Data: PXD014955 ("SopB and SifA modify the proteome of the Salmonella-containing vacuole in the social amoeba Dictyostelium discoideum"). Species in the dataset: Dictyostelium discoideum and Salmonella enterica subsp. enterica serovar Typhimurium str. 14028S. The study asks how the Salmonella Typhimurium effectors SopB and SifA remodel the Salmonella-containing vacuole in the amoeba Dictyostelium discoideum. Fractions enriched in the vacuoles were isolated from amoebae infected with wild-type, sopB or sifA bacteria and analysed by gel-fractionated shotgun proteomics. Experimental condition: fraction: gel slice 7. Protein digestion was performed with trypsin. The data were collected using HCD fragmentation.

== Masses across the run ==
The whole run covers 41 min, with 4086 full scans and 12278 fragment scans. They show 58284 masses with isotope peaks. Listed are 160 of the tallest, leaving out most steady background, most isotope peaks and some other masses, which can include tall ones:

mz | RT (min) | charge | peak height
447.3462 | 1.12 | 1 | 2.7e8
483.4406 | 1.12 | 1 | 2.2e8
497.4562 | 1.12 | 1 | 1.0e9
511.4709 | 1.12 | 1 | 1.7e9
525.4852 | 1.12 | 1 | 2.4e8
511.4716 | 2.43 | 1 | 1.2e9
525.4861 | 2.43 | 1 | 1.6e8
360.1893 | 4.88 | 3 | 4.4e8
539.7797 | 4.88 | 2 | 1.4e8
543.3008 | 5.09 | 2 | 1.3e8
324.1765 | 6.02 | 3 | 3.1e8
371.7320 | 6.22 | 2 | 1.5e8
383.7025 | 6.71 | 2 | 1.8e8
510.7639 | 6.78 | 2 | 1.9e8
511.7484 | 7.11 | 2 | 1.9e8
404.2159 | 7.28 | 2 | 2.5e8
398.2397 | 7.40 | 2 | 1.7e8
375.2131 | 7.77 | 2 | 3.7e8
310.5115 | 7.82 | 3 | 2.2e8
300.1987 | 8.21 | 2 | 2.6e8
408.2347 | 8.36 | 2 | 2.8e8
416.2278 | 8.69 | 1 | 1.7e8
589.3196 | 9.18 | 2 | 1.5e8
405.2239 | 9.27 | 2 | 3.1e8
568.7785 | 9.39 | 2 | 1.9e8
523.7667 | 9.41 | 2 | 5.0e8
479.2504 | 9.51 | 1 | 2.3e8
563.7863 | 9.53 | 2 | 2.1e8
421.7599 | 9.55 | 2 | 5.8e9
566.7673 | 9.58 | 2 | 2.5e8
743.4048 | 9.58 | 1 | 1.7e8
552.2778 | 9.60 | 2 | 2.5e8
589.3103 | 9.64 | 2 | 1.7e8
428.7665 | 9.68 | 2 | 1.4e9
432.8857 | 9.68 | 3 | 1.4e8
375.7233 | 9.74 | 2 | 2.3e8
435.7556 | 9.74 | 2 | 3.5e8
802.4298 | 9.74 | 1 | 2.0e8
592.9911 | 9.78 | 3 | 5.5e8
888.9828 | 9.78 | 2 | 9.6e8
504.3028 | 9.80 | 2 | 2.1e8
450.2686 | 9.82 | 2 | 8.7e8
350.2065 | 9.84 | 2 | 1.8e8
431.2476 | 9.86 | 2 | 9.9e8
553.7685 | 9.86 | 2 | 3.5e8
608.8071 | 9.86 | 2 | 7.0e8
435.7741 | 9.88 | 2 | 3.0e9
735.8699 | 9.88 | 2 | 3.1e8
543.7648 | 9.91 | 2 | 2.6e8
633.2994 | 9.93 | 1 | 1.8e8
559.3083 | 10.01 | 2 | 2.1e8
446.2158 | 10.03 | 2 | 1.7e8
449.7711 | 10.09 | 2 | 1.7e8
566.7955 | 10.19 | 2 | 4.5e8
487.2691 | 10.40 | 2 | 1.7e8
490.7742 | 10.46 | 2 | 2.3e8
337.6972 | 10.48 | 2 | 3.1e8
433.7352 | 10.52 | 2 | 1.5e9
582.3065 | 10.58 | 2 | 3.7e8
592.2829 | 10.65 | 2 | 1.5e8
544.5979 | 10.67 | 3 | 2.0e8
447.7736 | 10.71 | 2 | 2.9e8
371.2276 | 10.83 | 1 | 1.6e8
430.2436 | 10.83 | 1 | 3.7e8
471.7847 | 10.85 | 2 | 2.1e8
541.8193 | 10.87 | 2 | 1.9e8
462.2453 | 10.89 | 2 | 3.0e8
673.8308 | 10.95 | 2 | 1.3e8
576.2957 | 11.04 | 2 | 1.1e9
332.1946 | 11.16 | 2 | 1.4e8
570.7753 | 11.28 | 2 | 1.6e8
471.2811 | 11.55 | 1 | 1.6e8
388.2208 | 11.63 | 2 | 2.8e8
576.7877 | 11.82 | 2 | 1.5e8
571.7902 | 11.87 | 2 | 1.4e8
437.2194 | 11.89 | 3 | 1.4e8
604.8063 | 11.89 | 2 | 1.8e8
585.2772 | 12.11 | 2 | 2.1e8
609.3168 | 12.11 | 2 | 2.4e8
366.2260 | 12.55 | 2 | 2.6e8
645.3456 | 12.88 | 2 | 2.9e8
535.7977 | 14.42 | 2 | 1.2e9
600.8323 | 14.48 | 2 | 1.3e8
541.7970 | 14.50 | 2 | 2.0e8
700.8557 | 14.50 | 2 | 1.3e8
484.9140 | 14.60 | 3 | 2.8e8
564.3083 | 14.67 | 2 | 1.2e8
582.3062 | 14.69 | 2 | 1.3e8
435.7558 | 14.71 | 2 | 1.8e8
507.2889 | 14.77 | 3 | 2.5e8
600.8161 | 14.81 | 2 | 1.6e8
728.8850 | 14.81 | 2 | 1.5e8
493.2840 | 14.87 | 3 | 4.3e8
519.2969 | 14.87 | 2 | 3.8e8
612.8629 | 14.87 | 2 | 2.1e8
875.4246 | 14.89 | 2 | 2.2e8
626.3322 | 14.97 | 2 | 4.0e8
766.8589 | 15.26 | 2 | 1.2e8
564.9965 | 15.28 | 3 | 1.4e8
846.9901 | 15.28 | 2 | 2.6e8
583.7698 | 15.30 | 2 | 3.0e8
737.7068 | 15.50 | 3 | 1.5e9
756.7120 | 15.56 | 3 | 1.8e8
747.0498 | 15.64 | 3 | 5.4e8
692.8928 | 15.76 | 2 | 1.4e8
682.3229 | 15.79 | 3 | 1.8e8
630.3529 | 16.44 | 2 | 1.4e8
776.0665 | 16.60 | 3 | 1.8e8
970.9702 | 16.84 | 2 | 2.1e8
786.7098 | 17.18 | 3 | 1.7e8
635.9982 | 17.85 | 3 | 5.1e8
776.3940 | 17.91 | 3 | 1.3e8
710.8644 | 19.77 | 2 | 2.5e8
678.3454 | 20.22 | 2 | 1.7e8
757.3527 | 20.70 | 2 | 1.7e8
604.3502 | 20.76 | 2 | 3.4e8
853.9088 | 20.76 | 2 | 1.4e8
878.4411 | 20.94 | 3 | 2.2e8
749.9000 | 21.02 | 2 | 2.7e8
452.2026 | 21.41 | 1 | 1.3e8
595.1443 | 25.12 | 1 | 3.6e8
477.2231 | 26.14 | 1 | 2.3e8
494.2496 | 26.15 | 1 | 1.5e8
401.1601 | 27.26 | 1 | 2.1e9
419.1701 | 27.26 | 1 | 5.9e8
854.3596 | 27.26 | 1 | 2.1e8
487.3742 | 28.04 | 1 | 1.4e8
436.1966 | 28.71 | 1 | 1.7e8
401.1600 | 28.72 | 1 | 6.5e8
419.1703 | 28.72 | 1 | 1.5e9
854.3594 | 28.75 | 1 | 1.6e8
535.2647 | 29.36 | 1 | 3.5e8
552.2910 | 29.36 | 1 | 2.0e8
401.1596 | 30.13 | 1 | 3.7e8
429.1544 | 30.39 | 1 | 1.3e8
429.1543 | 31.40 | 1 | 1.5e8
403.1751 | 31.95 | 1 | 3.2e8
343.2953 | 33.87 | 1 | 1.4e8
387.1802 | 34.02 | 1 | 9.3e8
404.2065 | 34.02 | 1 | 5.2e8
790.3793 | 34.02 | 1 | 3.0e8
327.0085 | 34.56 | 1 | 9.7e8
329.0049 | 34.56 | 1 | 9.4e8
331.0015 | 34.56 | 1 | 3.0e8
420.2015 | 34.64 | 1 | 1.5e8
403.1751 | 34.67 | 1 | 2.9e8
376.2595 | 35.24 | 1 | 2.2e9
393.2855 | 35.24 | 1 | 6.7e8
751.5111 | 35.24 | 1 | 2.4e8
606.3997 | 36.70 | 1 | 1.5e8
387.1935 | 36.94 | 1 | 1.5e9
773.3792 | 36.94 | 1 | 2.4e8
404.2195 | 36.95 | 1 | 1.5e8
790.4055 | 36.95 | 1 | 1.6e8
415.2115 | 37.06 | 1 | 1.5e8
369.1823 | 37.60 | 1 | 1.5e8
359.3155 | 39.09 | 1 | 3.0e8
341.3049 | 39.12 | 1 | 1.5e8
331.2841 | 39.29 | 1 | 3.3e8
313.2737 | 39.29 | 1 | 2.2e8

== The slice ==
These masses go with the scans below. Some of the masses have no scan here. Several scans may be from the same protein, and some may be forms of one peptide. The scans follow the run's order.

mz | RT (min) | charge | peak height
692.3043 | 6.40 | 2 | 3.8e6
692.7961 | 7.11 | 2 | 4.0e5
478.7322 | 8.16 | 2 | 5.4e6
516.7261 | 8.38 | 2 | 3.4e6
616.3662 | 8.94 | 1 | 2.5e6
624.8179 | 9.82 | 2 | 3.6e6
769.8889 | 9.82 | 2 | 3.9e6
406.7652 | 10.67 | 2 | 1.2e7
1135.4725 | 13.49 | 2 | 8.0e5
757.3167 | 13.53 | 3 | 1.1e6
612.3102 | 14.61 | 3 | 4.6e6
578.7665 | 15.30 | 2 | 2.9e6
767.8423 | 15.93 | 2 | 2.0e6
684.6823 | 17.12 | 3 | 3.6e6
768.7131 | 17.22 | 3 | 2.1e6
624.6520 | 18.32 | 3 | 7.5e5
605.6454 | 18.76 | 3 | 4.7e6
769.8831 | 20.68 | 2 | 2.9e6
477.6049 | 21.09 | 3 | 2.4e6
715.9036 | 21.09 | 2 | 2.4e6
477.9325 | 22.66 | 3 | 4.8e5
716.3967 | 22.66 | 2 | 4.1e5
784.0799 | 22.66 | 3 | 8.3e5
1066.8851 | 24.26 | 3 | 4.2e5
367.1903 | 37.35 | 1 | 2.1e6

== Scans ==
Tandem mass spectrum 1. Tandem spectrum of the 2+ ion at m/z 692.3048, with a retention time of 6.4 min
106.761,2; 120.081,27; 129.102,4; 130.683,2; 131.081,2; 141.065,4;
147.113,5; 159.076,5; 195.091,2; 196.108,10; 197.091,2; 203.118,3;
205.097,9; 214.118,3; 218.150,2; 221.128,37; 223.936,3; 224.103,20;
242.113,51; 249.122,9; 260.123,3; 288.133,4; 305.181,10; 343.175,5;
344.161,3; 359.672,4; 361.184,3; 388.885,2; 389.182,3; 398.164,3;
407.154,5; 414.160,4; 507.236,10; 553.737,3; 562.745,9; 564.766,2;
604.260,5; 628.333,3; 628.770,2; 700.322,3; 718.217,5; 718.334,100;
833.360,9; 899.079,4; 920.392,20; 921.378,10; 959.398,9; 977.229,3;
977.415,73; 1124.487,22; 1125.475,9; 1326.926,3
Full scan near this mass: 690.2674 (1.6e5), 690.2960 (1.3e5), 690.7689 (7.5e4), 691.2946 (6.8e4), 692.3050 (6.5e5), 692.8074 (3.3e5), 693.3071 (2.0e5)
Suggested sequence: GTTFGSDPNSDSAK
Confidence: 0.99
Assignments:
immonium F: 120.081
y1-H2O: 129.102
a2: 131.081
b2-H2O: 141.065
y1: 147.113
b2: 159.076
internal-FG: 205.097
y2: 218.150
internal-TF-CO: 221.128
b3-H2O: 242.113
internal-TF: 249.122
b3: 260.123
y3: 305.181
y7^2+: 359.672
b4-H2O: 389.182
internal-FGSD: 407.154
internal-SDPN: 414.160
y5: 507.236
y11-H2O^2+: 553.737
y11^2+: 562.745
y6-NH3: 604.260
y7-H2O: 700.322
y7: 718.334
y8: 833.360
y9: 920.392
y10-H2O: 959.398
y10: 977.415
y11: 1124.487

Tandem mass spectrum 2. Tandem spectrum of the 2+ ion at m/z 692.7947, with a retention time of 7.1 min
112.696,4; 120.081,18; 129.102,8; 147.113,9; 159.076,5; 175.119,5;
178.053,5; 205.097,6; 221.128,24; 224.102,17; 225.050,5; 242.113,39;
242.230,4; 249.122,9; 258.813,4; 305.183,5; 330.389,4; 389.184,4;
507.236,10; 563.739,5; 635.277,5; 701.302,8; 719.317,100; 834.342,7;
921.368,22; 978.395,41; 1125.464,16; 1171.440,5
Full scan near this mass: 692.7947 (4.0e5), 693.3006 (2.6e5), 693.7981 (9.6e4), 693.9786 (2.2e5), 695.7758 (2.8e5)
Relative to scan 1, this peptide measures about 0.98 Da heavier. Shared peaks include scan 1's b2, y1, y3 and y5. Shifted by that mass: scan 1's y7 to 719.317, y8 to 834.342, y9 to 921.368, y10 to 978.395, y11 to 1125.464.
Suggested sequence: GTTFGSDPN(deam)SDSAK
Confidence: 0.98
Assignments:
immonium F: 120.081
y1-H2O: 129.102
y1: 147.113
b2: 159.076
internal-FG: 205.097
internal-TF-CO: 221.128
b3-H2O: 242.113
internal-TF: 249.122
y3: 305.183
b4-H2O: 389.184
y5: 507.236
y7-H2O: 701.302
y7: 719.317
y8: 834.342
y9: 921.368
y10: 978.395
y11: 1125.464

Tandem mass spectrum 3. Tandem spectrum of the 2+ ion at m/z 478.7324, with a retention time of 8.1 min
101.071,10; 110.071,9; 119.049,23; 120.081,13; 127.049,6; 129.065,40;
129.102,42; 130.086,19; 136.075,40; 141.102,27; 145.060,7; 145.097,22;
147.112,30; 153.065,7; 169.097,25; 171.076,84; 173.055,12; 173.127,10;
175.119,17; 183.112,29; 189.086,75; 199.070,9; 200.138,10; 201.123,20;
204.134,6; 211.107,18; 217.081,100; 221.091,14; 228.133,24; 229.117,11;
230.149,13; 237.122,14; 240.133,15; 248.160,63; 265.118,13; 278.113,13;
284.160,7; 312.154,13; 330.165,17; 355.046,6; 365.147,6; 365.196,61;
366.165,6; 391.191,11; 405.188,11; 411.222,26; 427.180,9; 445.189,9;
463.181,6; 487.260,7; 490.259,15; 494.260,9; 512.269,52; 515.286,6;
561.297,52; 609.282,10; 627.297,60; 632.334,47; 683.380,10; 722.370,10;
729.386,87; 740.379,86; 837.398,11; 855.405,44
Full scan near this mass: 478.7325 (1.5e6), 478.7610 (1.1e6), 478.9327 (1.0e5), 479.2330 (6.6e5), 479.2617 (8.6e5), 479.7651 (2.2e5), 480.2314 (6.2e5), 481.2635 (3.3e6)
Suggested sequence: TDLDTYTK
Confidence: 0.99
Assignments:
y1-H2O: 129.102
y1-NH3: 130.086
immonium Y: 136.075
y1: 147.112
a2: 189.086
b2-H2O: 199.070
internal-DL-CO: 201.123
b2: 217.081
internal-DL: 229.117
y2-H2O: 230.149
internal-TY-CO: 237.122
y2: 248.160
internal-TY: 265.118
b3-H2O: 312.154
b3: 330.165
internal-TYT: 366.165
y3: 411.222
b4-H2O: 427.180
b4: 445.189
y4-H2O: 494.260
y4: 512.269
y5-H2O: 609.282
y5: 627.297
y6-H2O: 722.370
y6: 740.379
y7-H2O: 837.398
y7: 855.405

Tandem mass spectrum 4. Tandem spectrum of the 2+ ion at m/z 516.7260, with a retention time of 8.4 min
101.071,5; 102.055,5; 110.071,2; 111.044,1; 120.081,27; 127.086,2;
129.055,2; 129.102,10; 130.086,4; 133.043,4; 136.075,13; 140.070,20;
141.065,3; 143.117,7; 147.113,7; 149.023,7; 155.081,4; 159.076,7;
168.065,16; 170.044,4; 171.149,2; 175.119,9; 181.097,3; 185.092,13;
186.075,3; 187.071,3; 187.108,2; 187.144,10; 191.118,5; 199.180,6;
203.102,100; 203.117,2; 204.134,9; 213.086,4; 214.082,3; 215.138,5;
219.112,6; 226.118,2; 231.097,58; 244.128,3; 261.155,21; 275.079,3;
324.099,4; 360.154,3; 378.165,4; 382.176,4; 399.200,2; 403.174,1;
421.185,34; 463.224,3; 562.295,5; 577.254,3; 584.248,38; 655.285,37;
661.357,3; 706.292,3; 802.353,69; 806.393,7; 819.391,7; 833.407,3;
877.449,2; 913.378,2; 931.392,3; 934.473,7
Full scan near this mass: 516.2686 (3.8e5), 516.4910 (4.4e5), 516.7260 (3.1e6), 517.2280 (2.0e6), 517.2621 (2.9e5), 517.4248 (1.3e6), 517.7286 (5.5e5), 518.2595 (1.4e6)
Suggested sequence: TEFAYC(cam)GGK
Confidence: 0.99
Assignments:
immonium E: 102.055
immonium F: 120.081
y1-H2O: 129.102
y1-NH3: 130.086
immonium C(cam): 133.043
immonium Y: 136.075
y1: 147.113
y2-NH3: 187.108
internal-FA-CO: 191.118
a2: 203.102
y2: 204.134
b2-H2O: 213.086
internal-FA: 219.112
b2: 231.097
y3-NH3: 244.128
y3: 261.155
internal-C(cam)GG: 275.079
internal-YC(cam): 324.099
b3-H2O: 360.154
b3: 378.165
internal-FAY: 382.176
y4-H2O: 403.174
y4: 421.185
y5: 584.248
y6: 655.285
y7: 802.353
y8-H2O: 913.378
y8: 931.392

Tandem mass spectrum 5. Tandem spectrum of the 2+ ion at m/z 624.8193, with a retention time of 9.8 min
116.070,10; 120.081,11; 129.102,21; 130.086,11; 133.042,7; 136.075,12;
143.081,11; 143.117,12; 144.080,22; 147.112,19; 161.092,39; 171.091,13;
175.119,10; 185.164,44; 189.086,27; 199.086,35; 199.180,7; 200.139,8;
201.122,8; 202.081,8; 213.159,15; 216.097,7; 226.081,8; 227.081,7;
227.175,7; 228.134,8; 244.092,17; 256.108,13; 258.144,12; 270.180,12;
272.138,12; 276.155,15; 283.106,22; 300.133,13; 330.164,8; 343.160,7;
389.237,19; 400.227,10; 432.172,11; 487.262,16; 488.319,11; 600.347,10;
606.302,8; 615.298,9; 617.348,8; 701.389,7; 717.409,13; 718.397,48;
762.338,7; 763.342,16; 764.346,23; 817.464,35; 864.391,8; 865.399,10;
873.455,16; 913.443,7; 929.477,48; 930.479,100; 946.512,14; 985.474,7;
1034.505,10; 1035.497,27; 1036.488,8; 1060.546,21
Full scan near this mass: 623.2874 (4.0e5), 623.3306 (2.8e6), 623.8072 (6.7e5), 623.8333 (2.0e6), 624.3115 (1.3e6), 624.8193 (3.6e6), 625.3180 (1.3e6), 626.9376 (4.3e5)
Suggested sequence: TSNEVTQ(deam)VIEK
Confidence: 0.98
Assignments:
y1-H2O: 129.102
y1-NH3: 130.086
y1: 147.112
a2: 161.092
b2: 189.086
y2-H2O: 258.144
y2: 276.155
internal-EVT: 330.164
internal-NEV: 343.160
y3: 389.237
y7-H2O^2+: 400.227
b4: 432.172
y5: 617.348
y6: 718.397
y7: 817.464
y8-NH3: 929.477
y8: 946.512
y9: 1060.546

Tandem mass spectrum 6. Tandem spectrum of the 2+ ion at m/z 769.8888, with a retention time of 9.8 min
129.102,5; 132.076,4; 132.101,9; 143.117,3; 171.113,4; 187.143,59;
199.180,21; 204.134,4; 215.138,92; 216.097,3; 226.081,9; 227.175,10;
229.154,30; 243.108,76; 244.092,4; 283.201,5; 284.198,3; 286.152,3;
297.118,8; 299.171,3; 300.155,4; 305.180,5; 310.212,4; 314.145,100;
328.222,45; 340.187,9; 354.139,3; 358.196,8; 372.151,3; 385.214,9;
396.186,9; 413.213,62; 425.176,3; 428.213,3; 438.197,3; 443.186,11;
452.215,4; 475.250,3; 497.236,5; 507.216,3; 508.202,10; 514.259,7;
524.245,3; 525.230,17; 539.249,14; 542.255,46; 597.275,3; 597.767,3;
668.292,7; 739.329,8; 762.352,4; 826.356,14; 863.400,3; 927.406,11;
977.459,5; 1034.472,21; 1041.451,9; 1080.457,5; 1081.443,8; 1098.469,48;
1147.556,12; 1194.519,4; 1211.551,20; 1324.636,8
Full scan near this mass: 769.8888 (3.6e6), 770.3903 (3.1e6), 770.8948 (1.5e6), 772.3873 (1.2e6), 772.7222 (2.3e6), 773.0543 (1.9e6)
Suggested sequence: TIIIGNTSAESM(ox)TGK
Confidence: 0.99
Assignments:
y1-H2O: 129.102
a2: 187.143
y2: 204.134
b2: 215.138
internal-IIG: 284.198
y3: 305.180
b3-H2O: 310.212
b3: 328.222
y4: 452.215
y5-CH4SO: 475.250
y5: 539.249
y12-H2O^2+: 597.275
y12-NH3^2+: 597.767
y6: 668.292
y7: 739.329
y8: 826.356
y9: 927.406
y11-CH4SO: 1034.472
y10: 1041.451
y11-H2O: 1080.457
y11-NH3: 1081.443
y11: 1098.469
y12-CH4SO: 1147.556
y12-NH3: 1194.519
y12: 1211.551
y13: 1324.636

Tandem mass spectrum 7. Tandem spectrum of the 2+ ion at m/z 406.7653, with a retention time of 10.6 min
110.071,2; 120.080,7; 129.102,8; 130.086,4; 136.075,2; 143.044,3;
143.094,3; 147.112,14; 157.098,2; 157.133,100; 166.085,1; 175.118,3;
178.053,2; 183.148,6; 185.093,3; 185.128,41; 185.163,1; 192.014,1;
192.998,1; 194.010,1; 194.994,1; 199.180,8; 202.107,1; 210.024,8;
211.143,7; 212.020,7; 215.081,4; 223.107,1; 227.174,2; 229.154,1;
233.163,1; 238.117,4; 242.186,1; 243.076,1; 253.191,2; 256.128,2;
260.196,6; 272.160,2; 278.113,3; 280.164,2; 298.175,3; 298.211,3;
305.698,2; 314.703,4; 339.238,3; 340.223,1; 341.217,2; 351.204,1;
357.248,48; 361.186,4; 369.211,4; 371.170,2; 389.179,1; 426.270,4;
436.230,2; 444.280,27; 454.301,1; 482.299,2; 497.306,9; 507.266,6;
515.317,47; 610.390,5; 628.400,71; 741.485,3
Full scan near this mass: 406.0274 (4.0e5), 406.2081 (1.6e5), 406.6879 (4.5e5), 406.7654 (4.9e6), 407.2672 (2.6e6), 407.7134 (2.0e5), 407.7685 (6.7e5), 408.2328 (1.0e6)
Suggested sequence: ALIASPLK
Confidence: 0.99
Assignments:
y1-H2O: 129.102
y1-NH3: 130.086
y1: 147.112
a2: 157.133
internal-PL-CO: 183.148
internal-SP: 185.093
b2: 185.128
internal-LI-CO: 199.180
internal-PL: 211.143
internal-LI: 227.174
internal-ASP-H2O: 238.117
y2-H2O: 242.186
internal-ASP: 256.128
y2: 260.196
internal-IAS: 272.160
internal-SPL-H2O: 280.164
internal-SPL: 298.175
b3: 298.211
y6-H2O^2+: 305.698
y6^2+: 314.703
y3-H2O: 339.238
y3-NH3: 340.223
y3: 357.248
internal-IASP: 369.211
y4-H2O: 426.270
y4: 444.280
y5-H2O: 497.306
y5: 515.317
y6-H2O: 610.390
y6: 628.400
y7: 741.485

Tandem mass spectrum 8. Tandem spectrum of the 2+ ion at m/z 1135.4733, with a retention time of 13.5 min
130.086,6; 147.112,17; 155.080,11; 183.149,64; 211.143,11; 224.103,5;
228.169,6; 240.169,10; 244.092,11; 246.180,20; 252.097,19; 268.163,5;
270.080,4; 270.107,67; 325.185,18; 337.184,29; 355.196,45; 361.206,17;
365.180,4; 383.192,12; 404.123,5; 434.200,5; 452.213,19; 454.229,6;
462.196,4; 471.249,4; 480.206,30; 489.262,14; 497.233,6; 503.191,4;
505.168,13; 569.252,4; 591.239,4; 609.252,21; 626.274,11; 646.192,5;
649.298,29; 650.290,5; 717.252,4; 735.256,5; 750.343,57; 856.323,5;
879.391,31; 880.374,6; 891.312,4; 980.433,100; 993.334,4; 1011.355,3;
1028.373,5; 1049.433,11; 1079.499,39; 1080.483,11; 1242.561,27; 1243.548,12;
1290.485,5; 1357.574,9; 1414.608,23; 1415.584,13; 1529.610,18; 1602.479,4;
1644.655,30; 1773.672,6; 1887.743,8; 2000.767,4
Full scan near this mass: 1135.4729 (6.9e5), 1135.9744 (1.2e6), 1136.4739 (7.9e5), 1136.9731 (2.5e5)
Suggested sequence: DGPINEDDGDYVTETC(cam)QDVK
Confidence: 0.99
Assignments:
y1-NH3: 130.086
y1: 147.112
internal-GP: 155.080
internal-PI-CO: 183.149
internal-PI: 211.143
y2-H2O: 228.169
internal-NE: 244.092
y2: 246.180
b3-H2O: 252.097
internal-GPI: 268.163
b3: 270.107
internal-PIN: 325.185
a4: 355.196
y3: 361.206
b4-H2O: 365.180
b4: 383.192
internal-C(cam)QD: 404.123
internal-PINE: 454.229
y4-H2O: 471.249
b5-NH3: 480.206
y4: 489.262
b5: 497.233
internal-C(cam)QDV: 503.191
internal-TC(cam)QD: 505.168
internal-PINED: 569.252
b6-NH3: 609.252
b6: 626.274
y5: 649.298
y6: 750.343
b8: 856.323
y7: 879.391
y8: 980.433
b10-NH3: 1011.355
b10: 1028.373
y18^2+: 1049.433
y9: 1079.499
y10: 1242.561
y11: 1357.574
y12: 1414.608
y14: 1644.655
y16: 1887.743

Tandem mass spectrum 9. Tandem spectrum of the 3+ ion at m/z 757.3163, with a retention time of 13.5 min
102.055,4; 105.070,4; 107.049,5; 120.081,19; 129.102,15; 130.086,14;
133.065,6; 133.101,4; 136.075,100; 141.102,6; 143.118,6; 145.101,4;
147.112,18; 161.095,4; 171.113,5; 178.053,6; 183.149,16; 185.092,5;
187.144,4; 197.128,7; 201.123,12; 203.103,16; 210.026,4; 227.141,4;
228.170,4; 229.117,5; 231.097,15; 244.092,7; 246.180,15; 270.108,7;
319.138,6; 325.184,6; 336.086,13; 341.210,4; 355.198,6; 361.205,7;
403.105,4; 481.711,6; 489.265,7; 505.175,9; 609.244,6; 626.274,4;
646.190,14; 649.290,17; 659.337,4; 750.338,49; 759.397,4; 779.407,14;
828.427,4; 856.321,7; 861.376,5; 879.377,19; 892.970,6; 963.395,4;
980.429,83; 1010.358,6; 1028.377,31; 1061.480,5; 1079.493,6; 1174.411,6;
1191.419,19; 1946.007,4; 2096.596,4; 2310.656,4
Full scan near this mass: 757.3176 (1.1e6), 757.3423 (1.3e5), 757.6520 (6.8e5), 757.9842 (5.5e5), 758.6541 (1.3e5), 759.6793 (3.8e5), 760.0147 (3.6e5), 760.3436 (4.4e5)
The same neutral mass as scan 8, at another charge and at about the same time. The peaks in common include scan 8's y2, y3, y4, y5, y6, y7, y8 and y9.
Suggested sequence: DGPINEDDGDYVTETC(cam)QDVK
Confidence: 0.99
Assignments:
immonium E: 102.055
y1-H2O: 129.102
y1-NH3: 130.086
immonium Y: 136.075
y1: 147.112
internal-VT: 201.123
internal-TE-CO: 203.103
y2-H2O: 228.170
internal-TE: 231.097
internal-NE: 244.092
y2: 246.180
b3: 270.108
internal-PIN: 325.184
y3: 361.205
internal-DDGD: 403.105
y8-H2O^2+: 481.711
y4: 489.265
b6-NH3: 609.244
b6: 626.274
y5: 649.290
y6: 750.338
b8: 856.321
y7-H2O: 861.376
y7: 879.377
y8-NH3: 963.395
y8: 980.429
b10-H2O: 1010.358
b10: 1028.377
y9-H2O: 1061.480
y9: 1079.493
b11-NH3: 1174.411
b11: 1191.419

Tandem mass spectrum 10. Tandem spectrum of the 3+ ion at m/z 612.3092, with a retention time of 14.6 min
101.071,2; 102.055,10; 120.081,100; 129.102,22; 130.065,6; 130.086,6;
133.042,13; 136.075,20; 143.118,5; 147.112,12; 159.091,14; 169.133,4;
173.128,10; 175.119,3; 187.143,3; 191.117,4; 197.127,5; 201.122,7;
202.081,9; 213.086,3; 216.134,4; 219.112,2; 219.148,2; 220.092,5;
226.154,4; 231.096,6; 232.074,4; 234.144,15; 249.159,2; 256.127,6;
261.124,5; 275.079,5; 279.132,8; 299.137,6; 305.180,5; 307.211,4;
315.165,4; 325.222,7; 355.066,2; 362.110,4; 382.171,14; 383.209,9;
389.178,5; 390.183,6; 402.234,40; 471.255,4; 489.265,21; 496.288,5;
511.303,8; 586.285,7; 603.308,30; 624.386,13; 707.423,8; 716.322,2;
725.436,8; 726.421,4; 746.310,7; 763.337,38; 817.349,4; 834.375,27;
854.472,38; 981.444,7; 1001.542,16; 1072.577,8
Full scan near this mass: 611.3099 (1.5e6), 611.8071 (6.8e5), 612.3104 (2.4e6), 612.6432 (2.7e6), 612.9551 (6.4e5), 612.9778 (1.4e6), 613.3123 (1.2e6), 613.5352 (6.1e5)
Suggested sequence: KPVWLTEFAC(cam)NSPASK
Confidence: 0.99
Assignments:
immonium E: 102.055
immonium F: 120.081
y1-H2O: 129.102
y1-NH3: 130.086
immonium C(cam): 133.042
y1: 147.112
immonium W: 159.091
internal-PV-CO: 169.133
internal-FA-CO: 191.117
internal-PV: 197.127
internal-NS: 202.081
internal-TE-H2O: 213.086
y2-H2O: 216.134
internal-FA: 219.112
b2: 226.154
internal-TE: 231.096
internal-AC(cam): 232.074
y2: 234.144
internal-SPA: 256.127
internal-C(cam)N: 275.079
y3: 305.180
b3-H2O: 307.211
b3: 325.222
internal-C(cam)NS: 362.110
y7^2+: 382.171
internal-PVW: 383.209
y4: 402.234
y5-H2O: 471.255
y5: 489.265
internal-PVWL: 496.288
b4: 511.303
y6-NH3: 586.285
y6: 603.308
b5: 624.386
b6-H2O: 707.423
b6: 725.436
y7-NH3: 746.310
y7: 763.337
y8-NH3: 817.349
y8: 834.375
b7: 854.472
y9: 981.444
b8: 1001.542
b9: 1072.577

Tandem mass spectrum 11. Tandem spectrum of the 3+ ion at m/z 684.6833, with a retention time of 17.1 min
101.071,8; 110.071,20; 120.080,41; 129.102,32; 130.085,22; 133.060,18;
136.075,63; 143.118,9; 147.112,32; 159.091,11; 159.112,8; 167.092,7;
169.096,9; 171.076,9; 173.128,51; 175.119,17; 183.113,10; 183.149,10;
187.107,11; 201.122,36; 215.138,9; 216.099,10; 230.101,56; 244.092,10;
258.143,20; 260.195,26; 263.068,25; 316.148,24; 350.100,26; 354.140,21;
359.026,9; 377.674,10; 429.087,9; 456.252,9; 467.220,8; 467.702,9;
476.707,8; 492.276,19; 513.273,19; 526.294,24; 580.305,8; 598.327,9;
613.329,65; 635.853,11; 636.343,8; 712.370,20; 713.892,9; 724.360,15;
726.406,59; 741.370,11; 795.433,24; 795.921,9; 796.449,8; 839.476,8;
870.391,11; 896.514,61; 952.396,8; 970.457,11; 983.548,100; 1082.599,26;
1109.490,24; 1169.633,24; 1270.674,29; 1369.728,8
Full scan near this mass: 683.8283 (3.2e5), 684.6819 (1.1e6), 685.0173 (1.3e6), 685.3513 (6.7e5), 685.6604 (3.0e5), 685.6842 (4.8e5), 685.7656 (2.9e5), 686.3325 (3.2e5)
Suggested sequence: ISDM(ox)YGVTSVSGILSHELK
Confidence: 0.99
Assignments:
immonium H: 110.071
y1-H2O: 129.102
y1-NH3: 130.085
immonium Y: 136.075
y1: 147.112
internal-SV-CO: 159.112
internal-SV-H2O: 169.096
a2: 173.128
b2-H2O: 183.113
internal-SV: 187.107
b2: 201.122
internal-GVT: 258.143
y2: 260.195
internal-DM(ox): 263.068
b3: 316.148
internal-SDM(ox): 350.100
internal-SHE: 354.140
internal-LSHE: 467.220
y9^2+: 492.276
y4: 526.294
y5: 613.329
y12^2+: 635.853
y14^2+: 713.892
y6: 726.406
y15^2+: 795.433
y8: 896.514
b9-H2O: 952.396
y9: 983.548
y10: 1082.599
y11: 1169.633
y12: 1270.674

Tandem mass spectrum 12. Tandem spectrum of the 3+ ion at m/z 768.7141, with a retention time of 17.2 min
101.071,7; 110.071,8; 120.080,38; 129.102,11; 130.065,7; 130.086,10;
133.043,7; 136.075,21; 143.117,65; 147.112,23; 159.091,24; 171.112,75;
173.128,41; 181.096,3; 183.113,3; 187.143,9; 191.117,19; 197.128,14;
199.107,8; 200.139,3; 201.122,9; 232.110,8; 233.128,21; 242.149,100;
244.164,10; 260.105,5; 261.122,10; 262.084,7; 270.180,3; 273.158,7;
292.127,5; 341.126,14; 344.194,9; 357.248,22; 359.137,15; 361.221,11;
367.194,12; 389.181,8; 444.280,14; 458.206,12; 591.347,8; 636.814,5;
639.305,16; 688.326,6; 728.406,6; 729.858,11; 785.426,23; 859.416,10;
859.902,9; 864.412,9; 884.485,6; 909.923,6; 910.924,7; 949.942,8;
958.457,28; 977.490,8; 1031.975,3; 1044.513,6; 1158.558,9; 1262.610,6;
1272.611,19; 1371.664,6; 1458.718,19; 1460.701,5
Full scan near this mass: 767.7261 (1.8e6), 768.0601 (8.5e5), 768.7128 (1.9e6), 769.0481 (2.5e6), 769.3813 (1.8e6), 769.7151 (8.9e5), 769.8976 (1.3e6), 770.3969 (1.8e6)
Suggested sequence: GIAFPTC(cam)VSVNNC(cam)VGHFSPLK
Confidence: 0.99
Assignments:
immonium H: 110.071
immonium F: 120.080
y1-H2O: 129.102
y1-NH3: 130.086
immonium C(cam): 133.043
a2: 143.117
y1: 147.112
b2: 171.112
internal-PT-H2O: 181.096
internal-PT: 199.107
internal-C(cam)V-CO: 232.110
b3: 242.149
internal-C(cam)V: 260.105
internal-TC(cam): 262.084
internal-PTC(cam)-H2O: 341.126
y3: 357.248
internal-PTC(cam): 359.137
y4: 444.280
internal-PTC(cam)V: 458.206
y5: 591.347
y11^2+: 636.814
y18^3+: 688.326
y6: 728.406
y13^2+: 729.858
y7: 785.426
y15^2+: 859.416
y8: 884.485
y16^2+: 909.923
y17-NH3^2+: 949.942
y17^2+: 958.457
y9: 1044.513
y10: 1158.558
y11: 1272.611
y12: 1371.664
y13: 1458.718

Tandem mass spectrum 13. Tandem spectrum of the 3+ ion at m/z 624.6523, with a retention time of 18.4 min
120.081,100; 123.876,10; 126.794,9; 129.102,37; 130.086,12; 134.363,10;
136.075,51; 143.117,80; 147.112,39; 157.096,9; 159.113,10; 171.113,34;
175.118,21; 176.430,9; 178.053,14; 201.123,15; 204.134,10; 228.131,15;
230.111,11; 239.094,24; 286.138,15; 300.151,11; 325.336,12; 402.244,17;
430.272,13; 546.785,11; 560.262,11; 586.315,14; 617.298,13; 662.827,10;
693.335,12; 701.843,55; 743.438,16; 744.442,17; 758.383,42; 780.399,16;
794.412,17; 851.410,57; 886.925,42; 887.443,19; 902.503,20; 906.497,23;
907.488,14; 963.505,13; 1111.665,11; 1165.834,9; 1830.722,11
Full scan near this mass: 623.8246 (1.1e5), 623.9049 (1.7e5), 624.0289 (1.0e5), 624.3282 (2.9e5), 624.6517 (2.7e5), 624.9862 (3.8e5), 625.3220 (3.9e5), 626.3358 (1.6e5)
Suggested sequence: VADAIC(cam)AAH(cam)YALEAALR
Confidence: 0.70
Competing matches: another sequence or form (prob. 0.30)
Assignments:
immonium Y: 136.075
a2: 143.117
b2: 171.113
y1: 175.118
b3: 286.138
internal-DAI: 300.151
y4: 430.272
y10^2+: 586.315
y12-NH3^2+: 693.335
y12^2+: 701.843
y7: 743.438
y13^2+: 758.383
y15^2+: 851.410
y16^2+: 886.925
y8: 906.497

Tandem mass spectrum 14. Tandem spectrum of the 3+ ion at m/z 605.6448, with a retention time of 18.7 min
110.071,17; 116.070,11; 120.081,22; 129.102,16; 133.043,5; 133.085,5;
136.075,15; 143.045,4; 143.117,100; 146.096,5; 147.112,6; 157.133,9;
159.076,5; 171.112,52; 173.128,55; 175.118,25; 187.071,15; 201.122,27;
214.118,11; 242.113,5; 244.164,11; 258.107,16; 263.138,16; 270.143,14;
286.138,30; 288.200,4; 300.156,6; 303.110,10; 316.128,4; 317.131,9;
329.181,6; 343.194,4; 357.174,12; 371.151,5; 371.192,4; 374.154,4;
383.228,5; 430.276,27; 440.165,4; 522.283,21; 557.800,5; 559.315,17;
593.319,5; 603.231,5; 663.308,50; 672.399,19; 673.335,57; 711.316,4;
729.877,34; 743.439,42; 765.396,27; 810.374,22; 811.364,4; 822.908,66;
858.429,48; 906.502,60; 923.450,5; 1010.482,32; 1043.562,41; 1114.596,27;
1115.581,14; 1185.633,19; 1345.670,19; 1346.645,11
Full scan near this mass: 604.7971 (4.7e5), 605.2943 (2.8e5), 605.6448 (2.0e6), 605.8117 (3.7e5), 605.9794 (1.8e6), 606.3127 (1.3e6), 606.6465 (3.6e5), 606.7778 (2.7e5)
Suggested sequence: VADAIC(cam)AAHYALEAALR
Confidence: 0.99
Assignments:
immonium H: 110.071
immonium C(cam): 133.043
immonium Y: 136.075
a2: 143.117
internal-AD-CO: 159.076
b2: 171.112
y1: 175.118
internal-AD: 187.071
internal-ADA: 258.107
b3: 286.138
y2: 288.200
internal-DAI: 300.156
internal-C(cam)AA: 303.110
a4: 329.181
b4: 357.174
internal-ADAI: 371.192
y4: 430.276
y9^2+: 522.283
y10^2+: 557.800
y5: 559.315
y11^2+: 593.319
y6: 672.399
y12^2+: 673.335
y13^2+: 729.877
y7: 743.439
y14^2+: 765.396
y15^2+: 822.908
y16^2+: 858.429
y8: 906.502
y9: 1043.562
y10: 1114.596
y11: 1185.633
y12: 1345.670

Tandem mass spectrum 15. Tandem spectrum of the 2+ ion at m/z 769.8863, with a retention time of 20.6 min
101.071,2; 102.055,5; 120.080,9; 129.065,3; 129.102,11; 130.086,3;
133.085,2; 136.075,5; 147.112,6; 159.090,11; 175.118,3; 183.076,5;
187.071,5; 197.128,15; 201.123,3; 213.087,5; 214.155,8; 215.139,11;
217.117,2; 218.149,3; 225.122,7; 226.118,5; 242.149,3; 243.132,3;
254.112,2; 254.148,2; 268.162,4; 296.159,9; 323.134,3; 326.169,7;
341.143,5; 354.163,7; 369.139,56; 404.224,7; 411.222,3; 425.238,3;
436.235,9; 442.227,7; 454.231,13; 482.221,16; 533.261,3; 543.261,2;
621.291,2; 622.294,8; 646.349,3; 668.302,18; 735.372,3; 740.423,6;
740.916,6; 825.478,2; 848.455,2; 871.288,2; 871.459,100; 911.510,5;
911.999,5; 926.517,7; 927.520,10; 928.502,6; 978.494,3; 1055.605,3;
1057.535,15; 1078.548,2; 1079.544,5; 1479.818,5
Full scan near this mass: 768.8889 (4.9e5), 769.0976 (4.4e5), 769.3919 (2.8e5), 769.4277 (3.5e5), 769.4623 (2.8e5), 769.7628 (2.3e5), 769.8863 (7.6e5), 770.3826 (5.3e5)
Suggested sequence: (pyro)-QAADLWPQLEATGR
Confidence: 0.99
Assignments:
immonium Q: 101.071
immonium E: 102.055
immonium W: 159.090
y1: 175.118
b2: 183.076
internal-AD: 187.071
internal-QL-CO: 214.155
internal-LE-CO: 215.139
internal-LE-H2O: 225.122
a3: 226.118
internal-QL: 242.149
internal-LE: 243.132
b3: 254.112
a4: 341.143
b4: 369.139
y4: 404.224
y8^2+: 436.235
internal-QLEA: 442.227
a5: 454.231
b5: 482.221
y5: 533.261
y6: 646.349
b6: 668.302
y8: 871.459
y9: 1057.535

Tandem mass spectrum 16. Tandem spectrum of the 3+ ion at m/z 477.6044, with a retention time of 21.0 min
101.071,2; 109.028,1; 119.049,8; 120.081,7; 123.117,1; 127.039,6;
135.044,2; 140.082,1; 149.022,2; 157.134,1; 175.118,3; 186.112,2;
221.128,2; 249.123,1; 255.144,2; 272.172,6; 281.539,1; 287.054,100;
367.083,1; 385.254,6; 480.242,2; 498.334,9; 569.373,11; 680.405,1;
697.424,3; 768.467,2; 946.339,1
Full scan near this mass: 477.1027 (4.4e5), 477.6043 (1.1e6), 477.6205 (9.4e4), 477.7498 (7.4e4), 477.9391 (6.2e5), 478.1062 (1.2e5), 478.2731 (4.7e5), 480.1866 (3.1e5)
Suggested sequence: ESVVTFAQALLPR
Confidence: 0.99
Assignments:
immonium Q: 101.071
immonium F: 120.081
y1: 175.118
y2-NH3: 255.144
y2: 272.172
y3: 385.254
y4: 498.334
y5: 569.373
y6-NH3: 680.405
y6: 697.424
y7: 768.467

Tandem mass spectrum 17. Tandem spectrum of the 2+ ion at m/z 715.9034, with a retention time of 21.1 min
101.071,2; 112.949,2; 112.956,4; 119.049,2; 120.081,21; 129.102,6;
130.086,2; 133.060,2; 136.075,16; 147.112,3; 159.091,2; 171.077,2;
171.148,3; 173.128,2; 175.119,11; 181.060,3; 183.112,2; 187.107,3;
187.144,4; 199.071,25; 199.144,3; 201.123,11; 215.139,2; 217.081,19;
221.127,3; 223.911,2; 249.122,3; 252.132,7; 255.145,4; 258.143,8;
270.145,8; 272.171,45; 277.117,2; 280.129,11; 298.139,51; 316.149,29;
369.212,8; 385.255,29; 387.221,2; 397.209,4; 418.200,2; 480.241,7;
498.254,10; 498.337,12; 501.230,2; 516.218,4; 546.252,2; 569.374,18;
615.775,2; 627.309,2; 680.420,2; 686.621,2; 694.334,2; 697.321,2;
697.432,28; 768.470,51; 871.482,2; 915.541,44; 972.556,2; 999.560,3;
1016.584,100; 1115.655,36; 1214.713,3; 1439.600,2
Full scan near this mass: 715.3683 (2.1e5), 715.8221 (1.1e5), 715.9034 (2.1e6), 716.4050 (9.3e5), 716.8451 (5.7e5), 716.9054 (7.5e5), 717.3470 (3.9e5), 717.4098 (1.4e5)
Same neutral mass as scan 16, in a different charge state and at about the same time. Shared peaks include scan 16's y1, y2, y3, y4, y5, y6 and y7.
Suggested sequence: ESVVTFAQALLPR
Confidence: 0.99
Assignments:
immonium Q: 101.071
immonium F: 120.081
internal-VV-CO: 171.148
internal-VT-CO: 173.128
y1: 175.119
internal-VT-H2O: 183.112
internal-SV: 187.107
b2-H2O: 199.071
internal-VV: 199.144
internal-VT: 201.123
b2: 217.081
internal-TF-CO: 221.127
internal-TF: 249.122
y2-NH3: 255.145
y2: 272.171
b3-H2O: 298.139
b3: 316.149
y3: 385.255
internal-SVVT: 387.221
b4-H2O: 397.209
b5-H2O: 498.254
y4: 498.337
y5: 569.374
y6: 697.432
y7: 768.470
y8: 915.541
y9-NH3: 999.560
y9: 1016.584
y10: 1115.655
y11: 1214.713

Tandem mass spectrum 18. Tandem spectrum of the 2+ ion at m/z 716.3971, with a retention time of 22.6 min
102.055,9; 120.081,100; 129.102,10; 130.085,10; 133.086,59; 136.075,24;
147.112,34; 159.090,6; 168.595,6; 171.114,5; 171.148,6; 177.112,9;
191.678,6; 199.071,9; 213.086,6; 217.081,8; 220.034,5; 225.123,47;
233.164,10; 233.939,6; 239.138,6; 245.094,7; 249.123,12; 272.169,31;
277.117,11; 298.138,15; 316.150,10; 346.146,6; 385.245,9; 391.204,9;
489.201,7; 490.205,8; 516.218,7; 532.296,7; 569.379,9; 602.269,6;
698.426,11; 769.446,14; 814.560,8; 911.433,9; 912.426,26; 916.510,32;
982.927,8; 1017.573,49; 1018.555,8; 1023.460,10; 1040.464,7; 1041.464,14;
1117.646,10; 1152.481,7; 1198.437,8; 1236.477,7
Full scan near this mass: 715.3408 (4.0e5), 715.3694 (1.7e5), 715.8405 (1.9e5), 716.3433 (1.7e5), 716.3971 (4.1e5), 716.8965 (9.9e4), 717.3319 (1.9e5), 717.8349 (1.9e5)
Relative to scan 17, this peptide measures about 0.99 Da heavier. Shared peaks include that scan's b2, b3, y2 and y5. Shifted by that mass: scan 17's y6 to 698.426, y7 to 769.446, y8 to 916.510, y9 to 1017.573.
Suggested sequence: ESVVTFAQ(deam)ALLPR
Confidence: 0.98
Assignments:
a1: 102.055
immonium F: 120.081
b2-H2O: 199.071
b2: 217.081
y2: 272.169
b3-H2O: 298.138
b3: 316.150
y5: 569.379
y6: 698.426
y7: 769.446
y8: 916.510
y9: 1017.573

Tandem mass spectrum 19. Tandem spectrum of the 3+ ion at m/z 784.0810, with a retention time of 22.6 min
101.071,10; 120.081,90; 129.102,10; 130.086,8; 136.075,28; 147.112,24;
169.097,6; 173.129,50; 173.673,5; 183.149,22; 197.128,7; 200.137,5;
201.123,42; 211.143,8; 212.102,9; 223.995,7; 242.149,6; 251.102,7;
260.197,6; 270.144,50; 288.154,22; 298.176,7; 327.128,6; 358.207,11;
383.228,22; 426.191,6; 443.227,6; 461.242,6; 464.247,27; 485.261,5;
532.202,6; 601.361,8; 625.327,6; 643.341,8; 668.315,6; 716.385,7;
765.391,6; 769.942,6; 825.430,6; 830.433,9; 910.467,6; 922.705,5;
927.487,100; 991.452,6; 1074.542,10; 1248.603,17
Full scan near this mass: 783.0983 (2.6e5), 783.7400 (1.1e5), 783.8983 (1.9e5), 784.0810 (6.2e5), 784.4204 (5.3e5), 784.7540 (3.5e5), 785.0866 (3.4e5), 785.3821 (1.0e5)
Suggested sequence: SLSLPISYIQSSFPNDLNNLK
Confidence: 0.99
Assignments:
immonium Q: 101.071
immonium F: 120.081
y1-H2O: 129.102
y1-NH3: 130.086
immonium Y: 136.075
y1: 147.112
a2: 173.129
internal-LP-CO: 183.149
b2: 201.123
internal-LP: 211.143
internal-PN: 212.102
internal-IQ: 242.149
internal-SY: 251.102
y2: 260.197
b3-H2O: 270.144
b3: 288.154
internal-SLP: 298.176
internal-PND: 327.128
b4-H2O: 383.228
y8^2+: 464.247
y5: 601.361
y6: 716.385
y7: 830.433
y8-NH3: 910.467
y8: 927.487
y9: 1074.542
y11: 1248.603

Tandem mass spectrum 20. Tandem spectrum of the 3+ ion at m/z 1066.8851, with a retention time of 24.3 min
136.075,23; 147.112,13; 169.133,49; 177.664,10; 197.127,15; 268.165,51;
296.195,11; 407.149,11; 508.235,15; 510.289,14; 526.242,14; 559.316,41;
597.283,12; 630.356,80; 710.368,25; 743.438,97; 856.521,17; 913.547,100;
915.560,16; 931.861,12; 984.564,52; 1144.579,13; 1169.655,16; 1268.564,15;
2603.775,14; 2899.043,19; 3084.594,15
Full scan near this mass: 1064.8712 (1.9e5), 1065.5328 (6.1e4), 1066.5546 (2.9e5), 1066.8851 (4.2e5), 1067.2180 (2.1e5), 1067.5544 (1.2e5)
Suggested sequence: EEAPVAIEDLSNPVVVDSYNAAGIIANNAIK with an M+2 precursor
Confidence: 0.90
Assignments:
immonium Y: 136.075
y1: 147.112
internal-PV-CO: 169.133
internal-PV: 197.127
internal-APV: 268.165
internal-PVV: 296.195
b5-H2O: 508.235
internal-PVAIE: 510.289
b5: 526.242
y5: 559.316
b6: 597.283
y6: 630.356
b7: 710.368
y7: 743.438
y8: 856.521
y9: 913.547
y12: 1169.655

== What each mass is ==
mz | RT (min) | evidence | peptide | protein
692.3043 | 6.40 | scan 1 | GTTFGSDPNSDSAK | Asl1-like glycosyl hydrolase catalytic domain-containing protein (Q54TQ9)
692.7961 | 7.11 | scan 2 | GTTFGSDPN(deam)SDSAK | Asl1-like glycosyl hydrolase catalytic domain-containing protein (Q54TQ9)
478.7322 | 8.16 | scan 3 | TDLDTYTK | Uncharacterized protein (Q55BE0)
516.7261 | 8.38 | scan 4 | TEFAYC(cam)GGK | Uncharacterized protein (Q55BE0)
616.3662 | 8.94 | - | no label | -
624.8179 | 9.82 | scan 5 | TSNEVTQ(deam)VIEK | prlA
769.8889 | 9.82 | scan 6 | TIIIGNTSAESM(ox)TGK | prlA
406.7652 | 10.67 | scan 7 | ALIASPLK | prlA
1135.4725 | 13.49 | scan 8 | DGPINEDDGDYVTETC(cam)QDVK | Uncharacterized protein (Q55BE0)
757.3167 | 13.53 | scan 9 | DGPINEDDGDYVTETC(cam)QDVK | Uncharacterized protein (Q55BE0)
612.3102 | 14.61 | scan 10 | KPVWLTEFAC(cam)NSPASK | Asl1-like glycosyl hydrolase catalytic domain-containing protein (Q54TQ9)
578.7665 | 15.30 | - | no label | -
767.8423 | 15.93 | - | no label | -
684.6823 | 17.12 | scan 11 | ISDM(ox)YGVTSVSGILSHELK | prlA
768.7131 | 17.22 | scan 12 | GIAFPTC(cam)VSVNNC(cam)VGHFSPLK | prlA
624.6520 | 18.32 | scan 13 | VADAIC(cam)AAH(cam)YALEAALR (uncertain) | prlA, if the peptide is right
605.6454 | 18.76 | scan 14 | VADAIC(cam)AAHYALEAALR | prlA
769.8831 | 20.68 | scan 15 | (pyro)-QAADLWPQLEATGR | Asl1-like glycosyl hydrolase catalytic domain-containing protein (Q54TQ9)
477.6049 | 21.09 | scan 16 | ESVVTFAQALLPR | Asl1-like glycosyl hydrolase catalytic domain-containing protein (Q54TQ9)
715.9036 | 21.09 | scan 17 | ESVVTFAQALLPR | Asl1-like glycosyl hydrolase catalytic domain-containing protein (Q54TQ9)
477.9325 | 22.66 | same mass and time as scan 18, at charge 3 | ESVVTFAQ(deam)ALLPR | Asl1-like glycosyl hydrolase catalytic domain-containing protein (Q54TQ9)
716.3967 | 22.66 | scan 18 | ESVVTFAQ(deam)ALLPR | Asl1-like glycosyl hydrolase catalytic domain-containing protein (Q54TQ9)
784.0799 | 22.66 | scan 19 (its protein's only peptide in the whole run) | SLSLPISYIQSSFPNDLNNLK | IPT/TIG domain-containing protein (Q54QY8) (rests on one peptide)
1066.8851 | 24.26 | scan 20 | EEAPVAIEDLSNPVVVDSYNAAGIIANNAIK with an M+2 precursor | prlA
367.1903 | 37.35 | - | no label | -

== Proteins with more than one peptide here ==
- Scans 1, 2, 10, 15, 16, 17 and 18: 4 peptides of Asl1-like glycosyl hydrolase catalytic domain-containing protein (DDB_G0281609, Q54TQ9). These scans cover residues 23-36, 106-119 and 185-213 of its 310 residues.
- Scans 3, 4, 8 and 9: 3 peptides of Uncharacterized protein (DDB_G0271290, Q55BE0). These scans cover residues 128-144 and 151-170 of its 296 residues.
- Scans 5, 6, 7, 11, 12, 14 and 20: 7 peptides of Proliferation-associated protein A (prlA, Q1ZXG4). These scans cover residues 10-40, 80-100, 130-161, 168-197 and 359-366 of its 385 residues. Scan 13 may belong here too.